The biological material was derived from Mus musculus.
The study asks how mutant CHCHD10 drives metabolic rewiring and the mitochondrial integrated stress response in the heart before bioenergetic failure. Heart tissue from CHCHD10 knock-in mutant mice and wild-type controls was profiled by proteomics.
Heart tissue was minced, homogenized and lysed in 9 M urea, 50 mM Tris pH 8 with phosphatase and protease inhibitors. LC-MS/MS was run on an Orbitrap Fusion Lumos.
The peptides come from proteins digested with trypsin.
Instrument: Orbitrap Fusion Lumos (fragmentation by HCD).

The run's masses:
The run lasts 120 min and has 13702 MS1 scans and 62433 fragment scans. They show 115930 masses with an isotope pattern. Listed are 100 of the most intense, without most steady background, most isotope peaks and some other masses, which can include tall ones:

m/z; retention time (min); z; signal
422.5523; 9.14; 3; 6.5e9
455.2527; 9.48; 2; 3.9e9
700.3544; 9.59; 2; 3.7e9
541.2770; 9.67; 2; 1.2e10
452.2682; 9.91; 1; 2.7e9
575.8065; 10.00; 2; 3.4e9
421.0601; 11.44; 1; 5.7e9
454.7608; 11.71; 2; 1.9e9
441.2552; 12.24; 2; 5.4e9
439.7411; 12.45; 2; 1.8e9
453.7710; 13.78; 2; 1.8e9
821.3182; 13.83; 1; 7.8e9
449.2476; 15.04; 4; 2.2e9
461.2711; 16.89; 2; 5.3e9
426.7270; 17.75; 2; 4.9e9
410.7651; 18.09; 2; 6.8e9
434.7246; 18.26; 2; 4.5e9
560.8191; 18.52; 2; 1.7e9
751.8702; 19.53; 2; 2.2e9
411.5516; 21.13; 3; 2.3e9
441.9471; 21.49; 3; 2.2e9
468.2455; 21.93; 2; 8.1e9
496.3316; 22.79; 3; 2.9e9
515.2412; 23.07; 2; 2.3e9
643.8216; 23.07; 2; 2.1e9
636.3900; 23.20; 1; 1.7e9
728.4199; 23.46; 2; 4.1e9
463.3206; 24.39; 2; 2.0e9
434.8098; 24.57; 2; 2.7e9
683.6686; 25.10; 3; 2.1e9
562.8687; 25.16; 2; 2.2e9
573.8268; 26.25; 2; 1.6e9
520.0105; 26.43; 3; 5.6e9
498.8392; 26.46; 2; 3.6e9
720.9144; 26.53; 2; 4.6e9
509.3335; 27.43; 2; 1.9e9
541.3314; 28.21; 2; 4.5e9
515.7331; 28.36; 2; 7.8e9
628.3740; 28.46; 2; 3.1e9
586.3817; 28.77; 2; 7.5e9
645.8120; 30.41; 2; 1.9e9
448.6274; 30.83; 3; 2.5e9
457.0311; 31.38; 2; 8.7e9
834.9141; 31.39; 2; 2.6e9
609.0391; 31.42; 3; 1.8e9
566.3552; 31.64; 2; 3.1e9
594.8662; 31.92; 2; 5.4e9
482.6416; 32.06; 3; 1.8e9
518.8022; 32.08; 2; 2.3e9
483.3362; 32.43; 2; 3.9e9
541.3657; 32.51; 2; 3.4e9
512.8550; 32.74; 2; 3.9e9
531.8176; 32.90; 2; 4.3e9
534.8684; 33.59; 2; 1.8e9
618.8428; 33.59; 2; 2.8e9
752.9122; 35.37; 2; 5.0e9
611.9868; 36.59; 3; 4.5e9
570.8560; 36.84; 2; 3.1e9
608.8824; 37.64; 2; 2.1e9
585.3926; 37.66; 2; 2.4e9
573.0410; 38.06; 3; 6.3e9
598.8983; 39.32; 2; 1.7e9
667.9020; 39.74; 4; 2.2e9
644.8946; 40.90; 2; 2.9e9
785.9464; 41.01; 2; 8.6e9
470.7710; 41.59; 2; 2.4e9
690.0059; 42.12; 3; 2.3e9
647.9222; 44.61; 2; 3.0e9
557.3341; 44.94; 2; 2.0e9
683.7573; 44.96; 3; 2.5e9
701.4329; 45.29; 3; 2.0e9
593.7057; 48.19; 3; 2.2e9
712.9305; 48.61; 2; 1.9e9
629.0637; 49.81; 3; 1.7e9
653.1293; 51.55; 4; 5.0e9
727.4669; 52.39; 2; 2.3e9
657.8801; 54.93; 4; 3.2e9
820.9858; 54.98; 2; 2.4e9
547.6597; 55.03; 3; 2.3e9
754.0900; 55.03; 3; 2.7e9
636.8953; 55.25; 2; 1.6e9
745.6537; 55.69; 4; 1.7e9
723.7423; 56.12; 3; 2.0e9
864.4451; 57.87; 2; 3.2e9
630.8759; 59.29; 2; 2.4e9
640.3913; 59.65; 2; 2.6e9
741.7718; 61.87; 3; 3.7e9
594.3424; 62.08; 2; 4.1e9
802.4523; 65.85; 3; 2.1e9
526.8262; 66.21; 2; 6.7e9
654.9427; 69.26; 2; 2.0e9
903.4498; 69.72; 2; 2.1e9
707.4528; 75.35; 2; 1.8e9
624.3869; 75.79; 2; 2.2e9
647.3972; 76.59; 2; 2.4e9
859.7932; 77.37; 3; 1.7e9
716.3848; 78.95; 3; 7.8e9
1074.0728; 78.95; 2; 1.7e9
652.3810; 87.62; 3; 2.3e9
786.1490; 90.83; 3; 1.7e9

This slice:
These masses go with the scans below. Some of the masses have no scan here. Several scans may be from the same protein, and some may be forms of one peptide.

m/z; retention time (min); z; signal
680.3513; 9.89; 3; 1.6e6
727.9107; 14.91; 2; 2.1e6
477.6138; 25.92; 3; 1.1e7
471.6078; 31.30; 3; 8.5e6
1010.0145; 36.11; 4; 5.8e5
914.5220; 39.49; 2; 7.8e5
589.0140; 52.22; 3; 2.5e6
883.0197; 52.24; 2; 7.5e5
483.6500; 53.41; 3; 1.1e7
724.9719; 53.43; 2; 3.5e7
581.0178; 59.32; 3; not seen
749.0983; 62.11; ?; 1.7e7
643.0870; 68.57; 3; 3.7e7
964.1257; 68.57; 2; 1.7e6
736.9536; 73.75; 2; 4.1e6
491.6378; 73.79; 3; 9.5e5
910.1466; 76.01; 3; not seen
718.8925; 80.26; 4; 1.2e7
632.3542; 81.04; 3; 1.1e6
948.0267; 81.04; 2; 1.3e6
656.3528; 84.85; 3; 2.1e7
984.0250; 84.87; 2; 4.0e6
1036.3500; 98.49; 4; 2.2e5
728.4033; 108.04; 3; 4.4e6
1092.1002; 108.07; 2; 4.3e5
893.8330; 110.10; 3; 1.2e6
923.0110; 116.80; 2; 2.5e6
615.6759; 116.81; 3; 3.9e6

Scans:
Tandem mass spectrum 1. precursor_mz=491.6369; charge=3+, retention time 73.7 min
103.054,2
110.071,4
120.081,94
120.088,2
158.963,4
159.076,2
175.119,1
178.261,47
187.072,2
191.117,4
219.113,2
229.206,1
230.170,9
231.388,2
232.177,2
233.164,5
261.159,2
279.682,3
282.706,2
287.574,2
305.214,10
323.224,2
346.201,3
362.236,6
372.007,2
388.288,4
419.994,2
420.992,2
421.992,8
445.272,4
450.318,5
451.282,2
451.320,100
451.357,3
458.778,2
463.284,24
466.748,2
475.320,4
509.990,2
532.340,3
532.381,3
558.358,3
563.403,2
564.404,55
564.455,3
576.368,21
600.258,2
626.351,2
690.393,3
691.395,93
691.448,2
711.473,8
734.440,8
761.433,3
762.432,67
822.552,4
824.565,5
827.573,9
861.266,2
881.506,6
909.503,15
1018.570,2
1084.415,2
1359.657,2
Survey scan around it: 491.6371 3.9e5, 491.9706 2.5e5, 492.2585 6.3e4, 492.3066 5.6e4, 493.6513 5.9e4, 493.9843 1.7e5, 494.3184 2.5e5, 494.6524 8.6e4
Suggested sequence: (tmtpro)-GTLDAFLK(tmtpro)
Match probability: 99%
Source protein: Mitochondrial glutathione transporter SLC25A40 (Slc25a40, Q8BGP6)
Interpreted peaks: 120.081 is imm. F; 159.076 is int DA-CO; 187.072 is int DA; 191.117 is int AF-CO; 219.113 is int AF; 233.164 is int FL-CO; 261.159 is int FL; 282.706 is y2++; 305.214 is cleaved tag; 362.236 is b1; 445.272 is b2-H2O; 451.320 is y1; 463.284 is b2; 558.358 is b3-H2O; 564.404 is y2; 576.368 is b3; 691.395 is b4; 711.473 is y3; 734.440 is a5; 762.432 is b5; 881.506 is a6; 909.503 is b6

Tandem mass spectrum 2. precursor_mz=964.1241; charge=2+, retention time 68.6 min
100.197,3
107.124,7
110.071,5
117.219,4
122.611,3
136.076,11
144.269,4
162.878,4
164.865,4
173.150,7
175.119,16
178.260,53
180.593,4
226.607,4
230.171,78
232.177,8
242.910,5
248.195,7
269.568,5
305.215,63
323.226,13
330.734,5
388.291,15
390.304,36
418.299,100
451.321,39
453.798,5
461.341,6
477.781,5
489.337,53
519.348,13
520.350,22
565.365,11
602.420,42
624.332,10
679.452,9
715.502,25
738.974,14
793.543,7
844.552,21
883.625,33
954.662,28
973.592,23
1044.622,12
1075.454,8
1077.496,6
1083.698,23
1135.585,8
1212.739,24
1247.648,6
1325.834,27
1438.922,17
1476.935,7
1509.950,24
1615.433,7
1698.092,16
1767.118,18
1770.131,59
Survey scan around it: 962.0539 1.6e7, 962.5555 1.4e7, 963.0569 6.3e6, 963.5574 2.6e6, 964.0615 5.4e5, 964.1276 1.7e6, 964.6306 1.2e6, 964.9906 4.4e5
Suggested sequence: (tmtpro)-IALLEEAK(tmtpro)K(tmtpro)
Match probability: 99%
Source protein: Radixin (Rdx, P26043)
Interpreted peaks: 305.215 is cleaved tag; 390.304 is a1; 418.299 is b1; 451.321 is y1; 461.341 is a2; 489.337 is b2; 602.420 is b3; 715.502 is b4; 738.974 is b8++; 844.552 is b5; 883.625 is y2; 954.662 is y3; 973.592 is b6; 1044.622 is b7; 1083.698 is y4; 1212.739 is y5; 1325.834 is y6; 1438.922 is y7; 1476.935 is b8; 1509.950 is y8

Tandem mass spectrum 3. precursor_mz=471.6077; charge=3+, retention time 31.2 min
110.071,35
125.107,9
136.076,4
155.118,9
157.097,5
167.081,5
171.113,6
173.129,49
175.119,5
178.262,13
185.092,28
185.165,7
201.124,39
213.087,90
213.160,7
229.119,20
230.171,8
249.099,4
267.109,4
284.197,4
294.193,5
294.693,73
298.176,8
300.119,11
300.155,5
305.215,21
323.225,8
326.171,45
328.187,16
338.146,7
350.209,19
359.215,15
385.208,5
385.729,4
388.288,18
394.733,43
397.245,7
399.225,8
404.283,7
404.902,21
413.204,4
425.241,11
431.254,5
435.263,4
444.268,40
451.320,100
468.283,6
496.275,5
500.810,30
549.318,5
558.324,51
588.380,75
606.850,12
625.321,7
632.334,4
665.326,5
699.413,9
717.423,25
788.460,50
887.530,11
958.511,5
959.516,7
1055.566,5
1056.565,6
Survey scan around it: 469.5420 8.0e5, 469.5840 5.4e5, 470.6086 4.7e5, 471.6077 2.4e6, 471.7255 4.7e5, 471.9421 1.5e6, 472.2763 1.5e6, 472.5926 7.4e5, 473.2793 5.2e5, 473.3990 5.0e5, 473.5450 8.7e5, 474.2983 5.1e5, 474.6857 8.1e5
Suggested sequence: LSPDIVAEHK(tmtpro)
Match probability: 99%
Source protein: NAD(P)H dehydrogenase [quinone] 1 (Nqo1, Q64669)
Interpreted peaks: 110.071 is imm. H; 157.097 is int SP-CO; 167.081 is int SP-H2O; 171.113 is int VA; 173.129 is a2; 185.092 is int SP; 185.165 is int IV-CO; 201.124 is b2; 213.087 is int PD; 213.160 is int IV; 229.119 is int DI; 249.099 is int EH-H2O; 267.109 is int EH; 284.197 is int IVA; 294.693 is y2++; 298.176 is b3; 300.119 is int SPD; 300.155 is int VAE; 305.215 is cleaved tag; 326.171 is int PDI; 328.187 is int DIV; 338.146 is int AEH; 350.209 is y3-H2O++; 359.215 is y3++; 385.208 is a4; 385.729 is y4-H2O++; 394.733 is y4++; 399.225 is int DIVA; 404.902 is y8+++; 413.204 is b4; 425.241 is int PDIV; 435.263 is y5-H2O++; 444.268 is y5++; 451.320 is y1; 496.275 is int PDIVA; 500.810 is y6++; 549.318 is y7-H2O++; 558.324 is y7++; 588.380 is y2; 606.850 is y8++; 625.321 is int PDIVAE; 699.413 is y3-H2O; 717.423 is y3; 788.460 is y4; 887.530 is y5

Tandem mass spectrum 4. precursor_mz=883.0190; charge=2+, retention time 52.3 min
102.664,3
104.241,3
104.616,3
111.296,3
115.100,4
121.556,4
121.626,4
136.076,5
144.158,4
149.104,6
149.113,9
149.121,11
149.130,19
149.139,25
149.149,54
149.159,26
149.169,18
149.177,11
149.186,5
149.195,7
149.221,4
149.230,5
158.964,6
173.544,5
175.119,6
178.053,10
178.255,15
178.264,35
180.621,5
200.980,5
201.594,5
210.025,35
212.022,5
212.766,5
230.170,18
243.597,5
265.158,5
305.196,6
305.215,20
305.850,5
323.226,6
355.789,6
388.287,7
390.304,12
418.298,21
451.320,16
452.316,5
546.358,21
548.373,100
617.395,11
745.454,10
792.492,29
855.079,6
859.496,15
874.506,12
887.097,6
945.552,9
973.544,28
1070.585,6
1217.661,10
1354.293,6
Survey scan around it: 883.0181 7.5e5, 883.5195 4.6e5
Suggested sequence: (tmtpro)-LQAQNNPFPK(tmtpro)
Match probability: 99%
Source protein: Mitochondrial glutathione transporter SLC25A40 (Slc25a40, Q8BGP6)
Interpreted peaks: 305.215 is cleaved tag; 390.304 is a1; 418.298 is b1; 451.320 is y1; 546.358 is b2; 548.373 is y2; 617.395 is b3; 745.454 is b4; 792.492 is y4; 859.496 is b5; 874.506 is parent-NH3++; 973.544 is b6; 1070.585 is b7; 1217.661 is b8

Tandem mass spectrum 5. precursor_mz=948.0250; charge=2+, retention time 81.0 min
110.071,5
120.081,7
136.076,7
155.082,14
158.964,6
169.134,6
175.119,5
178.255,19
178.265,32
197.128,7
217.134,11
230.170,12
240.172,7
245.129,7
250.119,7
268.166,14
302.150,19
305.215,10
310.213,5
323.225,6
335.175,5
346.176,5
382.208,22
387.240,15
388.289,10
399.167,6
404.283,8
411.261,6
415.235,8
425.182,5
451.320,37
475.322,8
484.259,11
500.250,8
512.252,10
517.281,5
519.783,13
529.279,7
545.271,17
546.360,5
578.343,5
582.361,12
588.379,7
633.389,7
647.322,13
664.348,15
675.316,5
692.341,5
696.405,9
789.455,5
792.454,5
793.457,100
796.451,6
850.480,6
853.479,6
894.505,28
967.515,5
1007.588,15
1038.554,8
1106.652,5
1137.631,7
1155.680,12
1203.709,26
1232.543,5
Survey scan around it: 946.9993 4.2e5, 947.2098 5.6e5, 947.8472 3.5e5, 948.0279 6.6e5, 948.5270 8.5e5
Suggested sequence: FPGINYPVLTPNMK(tmtpro)
Match probability: 99%
Source protein: Hydroxymethylglutaryl-CoA lyase, mitochondrial (Hmgcl, P38060)
Interpreted peaks: 120.081 is imm. F; 136.076 is imm. Y; 155.082 is int PG; 169.134 is int PV-CO; 197.128 is int PV; 217.134 is a2; 245.129 is b2; 268.166 is int PGI; 302.150 is b3; 305.215 is cleaved tag; 310.213 is int PVL; 382.208 is int PGIN; 387.240 is a4; 411.261 is int PVLT; 415.235 is b4; 451.320 is y1; 512.252 is b5-NH3; 529.279 is b5; 545.271 is int PGINY; 582.361 is y2; 664.348 is a6; 675.316 is b6-NH3; 692.341 is b6; 696.405 is y3; 793.457 is y4; 894.505 is y5; 1007.588 is y6; 1106.652 is y7; 1203.709 is y8

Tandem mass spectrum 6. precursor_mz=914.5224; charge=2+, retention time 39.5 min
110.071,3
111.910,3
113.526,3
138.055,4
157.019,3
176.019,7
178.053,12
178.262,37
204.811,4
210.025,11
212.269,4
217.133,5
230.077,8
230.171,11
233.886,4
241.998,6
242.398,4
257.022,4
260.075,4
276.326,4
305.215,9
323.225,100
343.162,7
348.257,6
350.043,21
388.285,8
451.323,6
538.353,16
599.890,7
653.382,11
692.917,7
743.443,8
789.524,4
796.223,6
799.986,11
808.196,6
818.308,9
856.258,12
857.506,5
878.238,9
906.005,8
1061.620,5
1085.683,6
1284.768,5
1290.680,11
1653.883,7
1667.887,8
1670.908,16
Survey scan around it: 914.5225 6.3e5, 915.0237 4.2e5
Suggested sequence: NDITGELK(tmtpro)DSK(tmtpro)
Match probability: 99%
Source protein: NAD(P)H dehydrogenase [quinone] 1 (Nqo1, Q64669)
Interpreted peaks: 230.077 is b2; 305.215 is cleaved tag; 343.162 is b3; 451.323 is y1; 538.353 is y2; 599.890 is y5++; 653.382 is y3; 692.917 is y7++; 743.443 is y8++; 799.986 is y9++; 857.506 is y10++; 906.005 is parent-NH3++; 1085.683 is y4; 1290.680 is b9

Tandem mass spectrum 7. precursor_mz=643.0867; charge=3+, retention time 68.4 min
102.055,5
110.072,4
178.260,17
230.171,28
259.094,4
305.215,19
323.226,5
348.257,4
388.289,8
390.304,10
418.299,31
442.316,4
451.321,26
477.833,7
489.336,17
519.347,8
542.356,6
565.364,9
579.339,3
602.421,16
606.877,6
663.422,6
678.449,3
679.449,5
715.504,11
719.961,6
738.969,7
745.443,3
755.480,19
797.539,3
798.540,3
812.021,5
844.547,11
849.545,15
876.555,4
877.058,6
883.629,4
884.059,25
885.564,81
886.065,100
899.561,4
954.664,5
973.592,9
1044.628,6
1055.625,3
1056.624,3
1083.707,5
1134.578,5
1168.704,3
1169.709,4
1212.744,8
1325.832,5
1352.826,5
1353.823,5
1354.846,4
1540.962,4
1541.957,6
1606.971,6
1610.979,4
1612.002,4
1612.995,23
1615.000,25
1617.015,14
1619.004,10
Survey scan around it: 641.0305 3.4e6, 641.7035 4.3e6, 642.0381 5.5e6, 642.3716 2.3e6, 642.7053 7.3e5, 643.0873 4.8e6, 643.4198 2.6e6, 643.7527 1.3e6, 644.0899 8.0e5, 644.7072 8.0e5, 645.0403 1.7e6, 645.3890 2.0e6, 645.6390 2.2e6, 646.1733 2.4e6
Same neutral mass as scan 2, in a different charge state and at about the same time. Shared peaks include that scan's b7, b8++, y1, y2, y3, y4, y5 and y6.
Suggested sequence: (tmtpro)-IALLEEAK(tmtpro)K(tmtpro)
Match probability: 99%
Source protein: Radixin (Rdx, P26043)
Interpreted peaks: 102.055 is imm. E; 305.215 is cleaved tag; 390.304 is a1; 418.299 is b1; 442.316 is y2++; 451.321 is y1; 477.833 is y3++; 489.336 is b2; 542.356 is y4++; 602.421 is b3; 606.877 is y5++; 663.422 is y6++; 715.504 is b4; 719.961 is y7++; 738.969 is b8++; 755.480 is y8++; 844.547 is b5; 883.629 is y2; 954.664 is y3; 973.592 is b6; 1044.628 is b7; 1083.707 is y4; 1212.744 is y5; 1325.832 is y6

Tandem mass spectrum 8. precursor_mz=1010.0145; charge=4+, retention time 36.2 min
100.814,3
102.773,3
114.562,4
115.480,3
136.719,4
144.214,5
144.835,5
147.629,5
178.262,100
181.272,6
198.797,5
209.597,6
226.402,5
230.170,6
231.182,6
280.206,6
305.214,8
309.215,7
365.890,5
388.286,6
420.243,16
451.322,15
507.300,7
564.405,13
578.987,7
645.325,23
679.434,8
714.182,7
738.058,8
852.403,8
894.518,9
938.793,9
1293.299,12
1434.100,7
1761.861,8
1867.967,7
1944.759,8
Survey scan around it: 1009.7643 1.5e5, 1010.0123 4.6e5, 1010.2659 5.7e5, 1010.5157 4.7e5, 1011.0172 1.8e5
Suggested sequence: (tmtpro)-DSRPSQAAGDNQGDEAK(tmtpro)EQTFSGGTSQDIK(tmtpro)
Match probability: 60%
Source protein: Thyroid hormone receptor-associated protein 3 (Thrap3, Q569Z6), if the peptide is right
Interpreted peaks: 305.214 is cleaved tag; 420.243 is b1; 451.322 is y1; 564.405 is y2; 645.325 is b10++; 679.434 is y3; 852.403 is b14++; 894.518 is y5

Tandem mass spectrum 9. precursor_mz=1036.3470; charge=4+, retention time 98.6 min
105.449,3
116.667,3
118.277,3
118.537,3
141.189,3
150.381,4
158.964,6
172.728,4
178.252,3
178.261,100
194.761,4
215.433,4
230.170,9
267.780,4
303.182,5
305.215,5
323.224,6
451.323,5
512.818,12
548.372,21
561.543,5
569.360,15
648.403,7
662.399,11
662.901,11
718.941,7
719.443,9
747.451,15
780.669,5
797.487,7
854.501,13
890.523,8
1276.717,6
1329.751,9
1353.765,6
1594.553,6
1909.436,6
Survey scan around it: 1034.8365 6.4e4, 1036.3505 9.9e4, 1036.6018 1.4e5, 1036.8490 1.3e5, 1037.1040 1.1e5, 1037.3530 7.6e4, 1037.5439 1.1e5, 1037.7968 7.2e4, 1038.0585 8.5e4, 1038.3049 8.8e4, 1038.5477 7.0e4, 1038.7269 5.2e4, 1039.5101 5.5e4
Suggested sequence: (tmtpro)-K(tmtpro)GTELWLGVDALGLNIYEHDDK(tmtpro)LTPK(tmtpro)
Match probability: 90%
Source protein: Radixin (Rdx, P26043)
Interpreted peaks: 305.215 is cleaved tag; 451.323 is y1; 512.818 is b4++; 548.372 is y2; 569.360 is b5++; 662.399 is b6++; 662.901 is b6++ isotope; 718.941 is b7++; 719.443 is b7++ isotope; 747.451 is b8++; 854.501 is b10++

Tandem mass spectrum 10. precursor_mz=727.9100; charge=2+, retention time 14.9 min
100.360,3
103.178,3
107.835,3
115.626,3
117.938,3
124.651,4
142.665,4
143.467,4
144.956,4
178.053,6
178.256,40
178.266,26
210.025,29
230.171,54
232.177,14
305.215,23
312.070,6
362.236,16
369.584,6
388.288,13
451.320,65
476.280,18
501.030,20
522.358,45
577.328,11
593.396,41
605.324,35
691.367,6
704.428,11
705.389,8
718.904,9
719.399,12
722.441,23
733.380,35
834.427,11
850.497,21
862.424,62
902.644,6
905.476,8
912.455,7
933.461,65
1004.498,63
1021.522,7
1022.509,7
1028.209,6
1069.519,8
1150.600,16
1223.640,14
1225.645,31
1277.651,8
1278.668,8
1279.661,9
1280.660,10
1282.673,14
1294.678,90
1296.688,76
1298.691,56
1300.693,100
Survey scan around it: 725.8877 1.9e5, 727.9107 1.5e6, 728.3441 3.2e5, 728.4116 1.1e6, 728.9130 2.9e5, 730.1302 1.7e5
Suggested sequence: (tmtpro)-GNEQEAAK(tmtpro)
Match probability: 99%
Source protein: Thyroid hormone receptor-associated protein 3 (Thrap3, Q569Z6)
Interpreted peaks: 305.215 is cleaved tag; 362.236 is b1; 451.320 is y1; 476.280 is b2; 522.358 is y2; 577.328 is a3; 593.396 is y3; 605.324 is b3; 704.428 is y4-H2O; 705.389 is a4; 718.904 is parent-H2O++; 719.399 is parent-NH3++; 722.441 is y4; 733.380 is b4; 834.427 is a5; 850.497 is y5; 862.424 is b5; 933.461 is b6; 1004.498 is b7

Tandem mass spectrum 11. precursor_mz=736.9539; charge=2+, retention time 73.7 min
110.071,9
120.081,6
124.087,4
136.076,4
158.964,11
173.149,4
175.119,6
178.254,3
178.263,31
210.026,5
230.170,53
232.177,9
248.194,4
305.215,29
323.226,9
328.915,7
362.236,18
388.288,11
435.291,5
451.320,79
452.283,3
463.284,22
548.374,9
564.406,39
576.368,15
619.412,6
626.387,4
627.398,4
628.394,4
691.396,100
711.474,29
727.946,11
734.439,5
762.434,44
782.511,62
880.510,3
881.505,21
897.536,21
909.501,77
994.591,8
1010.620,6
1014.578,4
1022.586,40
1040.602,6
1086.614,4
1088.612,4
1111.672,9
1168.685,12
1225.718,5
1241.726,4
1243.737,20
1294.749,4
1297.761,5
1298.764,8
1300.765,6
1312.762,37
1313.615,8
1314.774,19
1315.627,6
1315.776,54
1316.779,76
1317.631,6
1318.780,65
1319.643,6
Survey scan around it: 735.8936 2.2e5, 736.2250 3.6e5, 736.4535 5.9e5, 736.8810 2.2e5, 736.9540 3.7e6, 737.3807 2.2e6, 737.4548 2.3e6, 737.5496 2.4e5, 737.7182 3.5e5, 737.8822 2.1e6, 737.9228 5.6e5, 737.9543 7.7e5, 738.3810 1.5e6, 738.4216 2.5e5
The same neutral mass as scan 1, in a different charge state and at about the same time. Shared peaks include scan 1's b2, b3, b4, b5, b6, y1, y2 and y3.
Suggested sequence: (tmtpro)-GTLDAFLK(tmtpro)
Match probability: 99%
Source protein: Mitochondrial glutathione transporter SLC25A40 (Slc25a40, Q8BGP6)
Interpreted peaks: 120.081 is imm. F; 305.215 is cleaved tag; 362.236 is b1; 435.291 is a2; 451.320 is y1; 463.284 is b2; 548.374 is a3; 564.406 is y2; 576.368 is b3; 691.396 is b4; 711.474 is y3; 727.946 is parent-H2O++; 734.439 is a5; 762.434 is b5; 782.511 is y4; 880.510 is y5-NH3; 881.505 is a6; 897.536 is y5; 909.501 is b6; 994.591 is a7; 1010.620 is y6; 1022.586 is b7; 1111.672 is y7

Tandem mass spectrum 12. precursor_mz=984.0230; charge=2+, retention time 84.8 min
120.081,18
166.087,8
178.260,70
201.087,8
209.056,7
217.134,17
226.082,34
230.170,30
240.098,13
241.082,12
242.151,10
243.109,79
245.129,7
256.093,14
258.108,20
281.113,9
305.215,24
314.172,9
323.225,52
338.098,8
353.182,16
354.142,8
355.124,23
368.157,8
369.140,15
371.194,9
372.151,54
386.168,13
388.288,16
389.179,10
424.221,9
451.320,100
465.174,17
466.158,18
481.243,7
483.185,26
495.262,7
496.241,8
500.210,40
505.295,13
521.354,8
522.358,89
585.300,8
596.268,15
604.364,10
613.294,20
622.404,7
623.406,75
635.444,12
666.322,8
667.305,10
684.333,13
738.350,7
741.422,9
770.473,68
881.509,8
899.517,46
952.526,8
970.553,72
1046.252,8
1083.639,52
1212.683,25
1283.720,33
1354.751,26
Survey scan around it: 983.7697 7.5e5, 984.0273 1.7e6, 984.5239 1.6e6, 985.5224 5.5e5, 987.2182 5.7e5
Suggested sequence: NQEQLAAELAEFTAK(tmtpro)
Match probability: 99%
Source protein: Radixin (Rdx, P26043)
Interpreted peaks: 120.081 is imm. F; 201.087 is int AE; 226.082 is b2-NH3; 240.098 is int QE-H2O; 242.151 is int QL; 243.109 is b2; 258.108 is int QE; 305.215 is cleaved tag; 314.172 is int AEL; 353.182 is int EQL-H2O; 354.142 is b3-H2O; 355.124 is b3-NH3; 368.157 is int QEQ-H2O; 371.194 is int EQL; 372.151 is b3; 386.168 is int QEQ; 451.320 is y1; 483.185 is b4-NH3; 500.210 is b4; 522.358 is y2; 585.300 is a5; 596.268 is b5-NH3; 613.294 is b5; 623.406 is y3; 666.322 is b6-H2O; 667.305 is b6-NH3; 684.333 is b6; 770.473 is y4; 881.509 is y5-H2O; 899.517 is y5; 970.553 is y6; 1083.639 is y7; 1212.683 is y8; 1283.720 is y9; 1354.751 is y10

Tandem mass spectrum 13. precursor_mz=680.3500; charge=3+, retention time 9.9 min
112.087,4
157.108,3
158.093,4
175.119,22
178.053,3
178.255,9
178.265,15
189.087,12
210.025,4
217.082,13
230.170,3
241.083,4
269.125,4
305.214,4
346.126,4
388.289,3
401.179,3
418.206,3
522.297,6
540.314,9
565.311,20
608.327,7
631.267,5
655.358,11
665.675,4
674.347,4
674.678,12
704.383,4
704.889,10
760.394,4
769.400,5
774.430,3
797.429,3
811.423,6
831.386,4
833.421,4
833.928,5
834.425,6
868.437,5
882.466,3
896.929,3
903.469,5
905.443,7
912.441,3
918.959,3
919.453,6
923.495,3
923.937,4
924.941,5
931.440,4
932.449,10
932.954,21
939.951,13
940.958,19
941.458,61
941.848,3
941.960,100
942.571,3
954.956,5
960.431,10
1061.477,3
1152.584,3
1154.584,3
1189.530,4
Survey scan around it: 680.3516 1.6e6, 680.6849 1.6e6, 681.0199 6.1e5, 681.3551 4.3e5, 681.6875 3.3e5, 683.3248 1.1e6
Suggested sequence: SEEERVTETQK(tmtpro)NER
Match probability: 99%
Source protein: Radixin (Rdx, P26043)
Interpreted peaks: 112.087 is imm. R-NH3; 157.108 is y1-H2O; 158.093 is y1-NH3; 175.119 is y1; 189.087 is a2; 217.082 is b2; 305.214 is cleaved tag; 346.126 is b3; 401.179 is y3-NH3; 418.206 is y3; 540.314 is y6++; 565.311 is y11+++; 608.327 is y12+++; 631.267 is b5; 655.358 is y8++; 674.347 is parent-H2O+++; 674.678 is parent-NH3+++; 704.889 is y9++; 774.430 is y10-NH3++; 811.423 is b11++; 831.386 is b7; 868.437 is b12++; 903.469 is y12-NH3++; 932.954 is b13++; 960.431 is b8; 1061.477 is b9; 1189.530 is b10

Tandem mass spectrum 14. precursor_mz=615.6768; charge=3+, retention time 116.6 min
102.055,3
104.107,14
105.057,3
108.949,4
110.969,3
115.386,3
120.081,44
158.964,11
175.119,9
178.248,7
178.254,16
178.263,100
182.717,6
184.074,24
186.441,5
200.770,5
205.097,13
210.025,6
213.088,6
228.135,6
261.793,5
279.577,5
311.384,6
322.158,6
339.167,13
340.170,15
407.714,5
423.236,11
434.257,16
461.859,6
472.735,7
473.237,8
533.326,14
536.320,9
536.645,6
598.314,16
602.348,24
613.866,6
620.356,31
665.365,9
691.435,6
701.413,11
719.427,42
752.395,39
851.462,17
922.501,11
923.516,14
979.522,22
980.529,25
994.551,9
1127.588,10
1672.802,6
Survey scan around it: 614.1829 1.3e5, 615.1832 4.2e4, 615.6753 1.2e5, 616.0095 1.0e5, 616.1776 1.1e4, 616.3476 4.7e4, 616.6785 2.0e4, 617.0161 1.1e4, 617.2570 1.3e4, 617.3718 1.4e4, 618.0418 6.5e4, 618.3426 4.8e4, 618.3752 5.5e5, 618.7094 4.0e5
Suggested sequence: (tmtpro)-EVSVFGAVSELFTR
Match probability: 99%
Source protein: Hydroxymethylglutaryl-CoA lyase, mitochondrial (Hmgcl, P38060)
Interpreted peaks: 102.055 is imm. E; 120.081 is imm. F; 175.119 is y1; 205.097 is int FG; 228.135 is int GAV; 423.236 is y3; 434.257 is b1; 533.326 is b2; 536.320 is y4; 602.348 is b3-H2O; 620.356 is b3; 665.365 is y5; 691.435 is a4; 701.413 is b4-H2O; 719.427 is b4; 752.395 is y6; 851.462 is y7; 922.501 is y8; 923.516 is b6; 979.522 is y9; 980.529 is y9 isotope; 994.551 is b7

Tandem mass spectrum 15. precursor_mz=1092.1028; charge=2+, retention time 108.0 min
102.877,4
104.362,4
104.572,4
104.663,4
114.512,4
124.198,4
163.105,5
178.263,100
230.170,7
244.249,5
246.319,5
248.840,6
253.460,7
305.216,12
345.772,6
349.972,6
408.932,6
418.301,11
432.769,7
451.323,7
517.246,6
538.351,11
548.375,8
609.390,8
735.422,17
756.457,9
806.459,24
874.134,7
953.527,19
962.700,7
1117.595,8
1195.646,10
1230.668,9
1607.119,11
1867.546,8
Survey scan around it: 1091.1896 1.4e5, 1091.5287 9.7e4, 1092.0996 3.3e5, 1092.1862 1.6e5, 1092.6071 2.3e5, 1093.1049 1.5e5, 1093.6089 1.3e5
Suggested sequence: (tmtpro)-LTSEAFIETMFASK(tmtpro)
Match probability: 99%
Source protein: Xaa-Pro aminopeptidase 3 (Xpnpep3, B7ZMP1)
Interpreted peaks: 305.216 is cleaved tag; 418.301 is b1; 451.323 is y1; 538.351 is y2; 609.390 is y3; 735.422 is b4; 756.457 is y4; 806.459 is b5; 953.527 is b6; 1117.595 is y7; 1195.646 is b8; 1230.668 is y8

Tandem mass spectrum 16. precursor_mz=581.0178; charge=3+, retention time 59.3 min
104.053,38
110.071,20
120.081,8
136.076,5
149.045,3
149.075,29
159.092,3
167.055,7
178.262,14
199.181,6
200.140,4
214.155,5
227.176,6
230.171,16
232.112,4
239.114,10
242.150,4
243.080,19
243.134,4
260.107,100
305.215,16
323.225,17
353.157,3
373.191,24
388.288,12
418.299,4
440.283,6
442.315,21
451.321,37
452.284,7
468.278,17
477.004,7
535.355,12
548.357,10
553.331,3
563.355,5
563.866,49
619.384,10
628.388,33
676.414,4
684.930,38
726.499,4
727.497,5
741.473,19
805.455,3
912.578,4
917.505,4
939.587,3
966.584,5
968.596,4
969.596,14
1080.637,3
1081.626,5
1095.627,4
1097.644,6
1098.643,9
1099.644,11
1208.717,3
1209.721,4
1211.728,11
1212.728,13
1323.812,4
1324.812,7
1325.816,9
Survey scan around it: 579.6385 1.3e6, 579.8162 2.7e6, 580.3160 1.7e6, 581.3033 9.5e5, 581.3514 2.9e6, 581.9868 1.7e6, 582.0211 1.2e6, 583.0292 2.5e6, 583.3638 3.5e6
Suggested sequence: MQILEGWK(tmtpro)K(tmtpro)
Match probability: 99%
Source protein: NAD(P)H dehydrogenase [quinone] 1 (Nqo1, Q64669)
Interpreted peaks: 104.053 is imm. M; 159.092 is imm. W; 199.181 is int IL-CO; 214.155 is int QI-CO; 227.176 is int IL; 232.112 is a2; 242.150 is int QI; 243.080 is b2-NH3; 243.134 is int LE; 260.107 is b2; 305.215 is cleaved tag; 373.191 is b3; 442.315 is y2++; 451.321 is y1; 535.355 is y3++; 563.866 is y4++; 619.384 is y5-H2O++; 628.388 is y5++; 676.414 is y6-NH3++; 684.930 is y6++; 741.473 is y7++; 805.455 is int EGWK(tmtpro)

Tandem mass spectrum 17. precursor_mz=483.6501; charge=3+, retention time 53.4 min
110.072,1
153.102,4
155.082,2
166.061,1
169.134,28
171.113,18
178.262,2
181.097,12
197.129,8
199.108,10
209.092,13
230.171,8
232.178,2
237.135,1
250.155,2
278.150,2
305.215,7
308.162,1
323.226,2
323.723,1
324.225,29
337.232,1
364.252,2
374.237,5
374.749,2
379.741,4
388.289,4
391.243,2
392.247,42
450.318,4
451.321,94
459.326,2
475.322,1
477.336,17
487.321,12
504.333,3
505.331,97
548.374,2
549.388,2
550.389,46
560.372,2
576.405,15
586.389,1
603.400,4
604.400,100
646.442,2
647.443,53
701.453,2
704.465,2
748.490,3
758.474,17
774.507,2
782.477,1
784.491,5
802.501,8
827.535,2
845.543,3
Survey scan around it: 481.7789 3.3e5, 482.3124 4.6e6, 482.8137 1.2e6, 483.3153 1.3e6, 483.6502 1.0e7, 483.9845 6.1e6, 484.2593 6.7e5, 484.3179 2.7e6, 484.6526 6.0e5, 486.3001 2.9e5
Suggested sequence: (tmtpro)-SIVPTPVK(tmtpro)
Match probability: 99%
Source protein: Hydroxymethylglutaryl-CoA lyase, mitochondrial (Hmgcl, P38060)
Interpreted peaks: 169.134 is int VP-CO; 171.113 is int PT-CO; 181.097 is int PT-H2O; 197.129 is int VP; 199.108 is int PT; 305.215 is cleaved tag; 324.225 is y3++; 364.252 is a1; 374.749 is y4++; 392.247 is b1; 451.321 is y1; 477.336 is a2; 487.321 is b2-H2O; 505.331 is b2; 550.389 is y2; 576.405 is a3; 586.389 is b3-H2O; 604.400 is b3; 647.443 is y3; 701.453 is b4; 748.490 is y4; 774.507 is a5; 784.491 is b5-H2O; 802.501 is b5; 827.535 is y5-H2O; 845.543 is y5

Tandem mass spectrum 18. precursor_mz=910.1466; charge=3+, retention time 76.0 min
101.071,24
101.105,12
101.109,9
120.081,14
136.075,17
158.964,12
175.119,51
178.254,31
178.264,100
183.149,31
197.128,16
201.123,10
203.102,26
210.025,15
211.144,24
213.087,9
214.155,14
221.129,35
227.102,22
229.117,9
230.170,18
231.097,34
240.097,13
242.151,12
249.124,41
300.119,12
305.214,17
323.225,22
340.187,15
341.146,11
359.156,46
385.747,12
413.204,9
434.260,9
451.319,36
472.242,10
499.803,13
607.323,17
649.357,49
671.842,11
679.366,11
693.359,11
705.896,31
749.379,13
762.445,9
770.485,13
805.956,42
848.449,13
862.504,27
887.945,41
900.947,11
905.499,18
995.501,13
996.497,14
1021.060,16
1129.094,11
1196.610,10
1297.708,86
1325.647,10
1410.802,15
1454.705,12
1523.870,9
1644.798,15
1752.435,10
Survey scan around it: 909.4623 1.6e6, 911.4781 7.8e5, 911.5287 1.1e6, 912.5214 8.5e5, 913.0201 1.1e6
Suggested sequence: TEQLTDSTEISLLPSDIDRYK(tmtpro)
Match probability: 99%
Source protein: Glycerol-3-phosphate dehydrogenase, mitochondrial (Gpd2, Q64521)
Interpreted peaks: 101.071 is imm. Q; 136.075 is imm. Y; 203.102 is a2; 213.087 is b2-H2O; 231.097 is b2; 300.119 is int PSD; 305.214 is cleaved tag; 341.146 is b3-H2O; 359.156 is b3; 385.747 is y3++; 413.204 is int LPSD; 434.260 is y4-H2O++; 451.319 is y1; 472.242 is b4; 499.803 is y5++; 649.357 is y8++; 705.896 is y9++; 762.445 is y10++; 770.485 is y3; 805.956 is y11++; 862.504 is y12++; 1021.060 is y15++; 1129.094 is y17++; 1297.708 is y8; 1410.802 is y9; 1523.870 is y10

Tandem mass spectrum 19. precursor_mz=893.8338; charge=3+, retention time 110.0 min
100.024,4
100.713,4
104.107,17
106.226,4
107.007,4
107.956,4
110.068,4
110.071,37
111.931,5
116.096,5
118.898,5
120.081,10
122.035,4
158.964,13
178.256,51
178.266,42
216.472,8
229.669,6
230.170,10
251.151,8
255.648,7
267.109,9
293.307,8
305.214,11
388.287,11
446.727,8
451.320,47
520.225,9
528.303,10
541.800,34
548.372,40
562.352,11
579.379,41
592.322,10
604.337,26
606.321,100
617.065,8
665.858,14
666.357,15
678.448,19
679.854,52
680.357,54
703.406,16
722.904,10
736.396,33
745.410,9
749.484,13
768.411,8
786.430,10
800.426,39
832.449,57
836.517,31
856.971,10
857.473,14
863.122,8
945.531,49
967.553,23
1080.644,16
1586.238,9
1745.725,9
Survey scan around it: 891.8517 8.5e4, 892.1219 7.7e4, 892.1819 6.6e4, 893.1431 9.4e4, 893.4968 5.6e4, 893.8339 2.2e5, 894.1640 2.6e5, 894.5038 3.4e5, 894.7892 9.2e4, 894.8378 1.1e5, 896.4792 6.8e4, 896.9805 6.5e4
Suggested sequence: (tmtpro)-NGQVELHEFLQLMSAVQK(tmtpro)
Match probability: 99%
Source protein: Glycerol-3-phosphate dehydrogenase, mitochondrial (Gpd2, Q64521)
Interpreted peaks: 110.071 is imm. H; 120.081 is imm. F; 251.151 is int LH; 267.109 is int HE; 305.214 is cleaved tag; 451.320 is y1; 541.800 is b7++; 562.352 is y2-NH3; 579.379 is y2; 604.337 is b3; 606.321 is b8++; 678.448 is y3; 679.854 is b9++; 680.357 is b9++ isotope; 703.406 is b4; 736.396 is b10++; 749.484 is y4; 800.426 is b11++; 832.449 is b5; 836.517 is y5; 856.971 is b12++; 857.473 is b12++ isotope; 945.531 is b6; 967.553 is y6; 1080.644 is y7

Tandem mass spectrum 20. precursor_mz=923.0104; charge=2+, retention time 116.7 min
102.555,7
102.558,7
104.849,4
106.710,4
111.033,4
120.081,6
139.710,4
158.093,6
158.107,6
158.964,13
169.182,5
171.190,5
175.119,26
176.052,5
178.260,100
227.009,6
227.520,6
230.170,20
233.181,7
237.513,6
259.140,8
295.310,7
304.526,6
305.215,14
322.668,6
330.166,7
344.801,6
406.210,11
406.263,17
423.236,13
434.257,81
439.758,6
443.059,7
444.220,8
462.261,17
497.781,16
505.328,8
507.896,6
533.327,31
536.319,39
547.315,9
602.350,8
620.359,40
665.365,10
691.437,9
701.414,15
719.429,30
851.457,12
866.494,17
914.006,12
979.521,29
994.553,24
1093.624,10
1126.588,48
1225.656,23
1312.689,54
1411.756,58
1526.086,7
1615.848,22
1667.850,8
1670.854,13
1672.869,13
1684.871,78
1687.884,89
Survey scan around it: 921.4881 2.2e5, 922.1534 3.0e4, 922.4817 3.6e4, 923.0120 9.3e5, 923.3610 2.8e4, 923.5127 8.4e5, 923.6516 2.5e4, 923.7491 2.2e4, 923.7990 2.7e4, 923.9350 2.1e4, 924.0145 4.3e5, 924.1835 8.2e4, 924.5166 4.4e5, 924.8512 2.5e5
The same neutral mass as scan 14, at another charge and at about the same time. Recurring here: scan 14's b4, b7, y1, y3, y4, y5, y7 and y9.
Suggested sequence: (tmtpro)-EVSVFGAVSELFTR
Match probability: 99%
Source protein: Hydroxymethylglutaryl-CoA lyase, mitochondrial (Hmgcl, P38060)
Interpreted peaks: 120.081 is imm. F; 158.093 is y1-NH3; 175.119 is y1; 259.140 is y2-NH3; 305.215 is cleaved tag; 330.166 is int SEL; 406.210 is y3-NH3; 406.263 is a1; 423.236 is y3; 434.257 is b1; 505.328 is a2; 533.327 is b2; 536.319 is y4; 602.350 is b3-H2O; 620.359 is b3; 665.365 is y5; 701.414 is b4-H2O; 719.429 is b4; 851.457 is y7; 866.494 is b5; 914.006 is parent-H2O++; 979.521 is y9; 994.553 is b7; 1093.624 is b8; 1126.588 is y10; 1225.656 is y11; 1312.689 is y12; 1411.756 is y13

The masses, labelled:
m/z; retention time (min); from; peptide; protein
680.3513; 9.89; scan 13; SEEERVTETQK(tmtpro)NER; Rdx
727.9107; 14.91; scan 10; (tmtpro)-GNEQEAAK(tmtpro); Thrap3
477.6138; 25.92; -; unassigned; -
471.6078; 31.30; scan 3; LSPDIVAEHK(tmtpro); Nqo1
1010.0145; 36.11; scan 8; (tmtpro)-DSRPSQAAGDNQGDEAK(tmtpro)EQTFSGGTSQDIK(tmtpro) (uncertain); Thrap3, if the peptide is right
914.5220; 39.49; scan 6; NDITGELK(tmtpro)DSK(tmtpro); Nqo1
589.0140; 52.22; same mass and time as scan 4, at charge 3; (tmtpro)-LQAQNNPFPK(tmtpro); Slc25a40
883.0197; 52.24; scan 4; (tmtpro)-LQAQNNPFPK(tmtpro); Slc25a40
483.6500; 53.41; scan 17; (tmtpro)-SIVPTPVK(tmtpro); Hmgcl
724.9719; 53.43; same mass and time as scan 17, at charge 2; (tmtpro)-SIVPTPVK(tmtpro); Hmgcl
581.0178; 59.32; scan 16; MQILEGWK(tmtpro)K(tmtpro); Nqo1
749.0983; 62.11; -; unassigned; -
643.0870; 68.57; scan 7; (tmtpro)-IALLEEAK(tmtpro)K(tmtpro); Rdx
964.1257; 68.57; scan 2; (tmtpro)-IALLEEAK(tmtpro)K(tmtpro); Rdx
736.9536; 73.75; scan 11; (tmtpro)-GTLDAFLK(tmtpro); Slc25a40
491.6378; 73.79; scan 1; (tmtpro)-GTLDAFLK(tmtpro); Slc25a40
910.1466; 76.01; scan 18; TEQLTDSTEISLLPSDIDRYK(tmtpro); Gpd2
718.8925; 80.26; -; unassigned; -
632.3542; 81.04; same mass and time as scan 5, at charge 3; FPGINYPVLTPNMK(tmtpro); Hmgcl
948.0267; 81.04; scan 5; FPGINYPVLTPNMK(tmtpro); Hmgcl
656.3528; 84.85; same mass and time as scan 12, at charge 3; NQEQLAAELAEFTAK(tmtpro); Rdx
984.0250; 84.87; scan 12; NQEQLAAELAEFTAK(tmtpro); Rdx
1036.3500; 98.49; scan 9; (tmtpro)-K(tmtpro)GTELWLGVDALGLNIYEHDDK(tmtpro)LTPK(tmtpro); Rdx
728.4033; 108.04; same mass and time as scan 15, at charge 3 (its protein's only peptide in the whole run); (tmtpro)-LTSEAFIETMFASK(tmtpro); Xpnpep3 (rests on one peptide)
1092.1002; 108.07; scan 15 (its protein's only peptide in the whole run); (tmtpro)-LTSEAFIETMFASK(tmtpro); Xpnpep3 (rests on one peptide)
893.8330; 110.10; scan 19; (tmtpro)-NGQVELHEFLQLMSAVQK(tmtpro); Gpd2
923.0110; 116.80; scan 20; (tmtpro)-EVSVFGAVSELFTR; Hmgcl
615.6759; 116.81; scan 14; (tmtpro)-EVSVFGAVSELFTR; Hmgcl

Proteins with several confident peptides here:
- Scans 1, 4 and 11: 2 peptides of Mitochondrial glutathione transporter SLC25A40 (Slc25a40, Q8BGP6). These scans cover residues 44-53 and 87-94 of its 337 residues.
- Scans 2, 7, 9, 12 and 13: 4 peptides of Radixin (Rdx, P26043). These scans cover residues 212-237, 413-436 and 510-523 of its 583 residues.
- Scans 3, 6 and 16: 3 peptides of NAD(P)H dehydrogenase [quinone] 1 (Nqo1, Q64669). These scans cover residues 54-64, 81-90 and 202-210 of its 274 residues.
- Scans 5, 14, 17 and 20: 3 peptides of Hydroxymethylglutaryl-CoA lyase, mitochondrial (Hmgcl, P38060). These scans cover residues 49-56, 98-111 and 123-136 of its 325 residues.
- Scans 18 and 19: 2 peptides of Glycerol-3-phosphate dehydrogenase, mitochondrial (Gpd2, Q64521). These scans cover residues 609-629 and 676-693 of its 727 residues.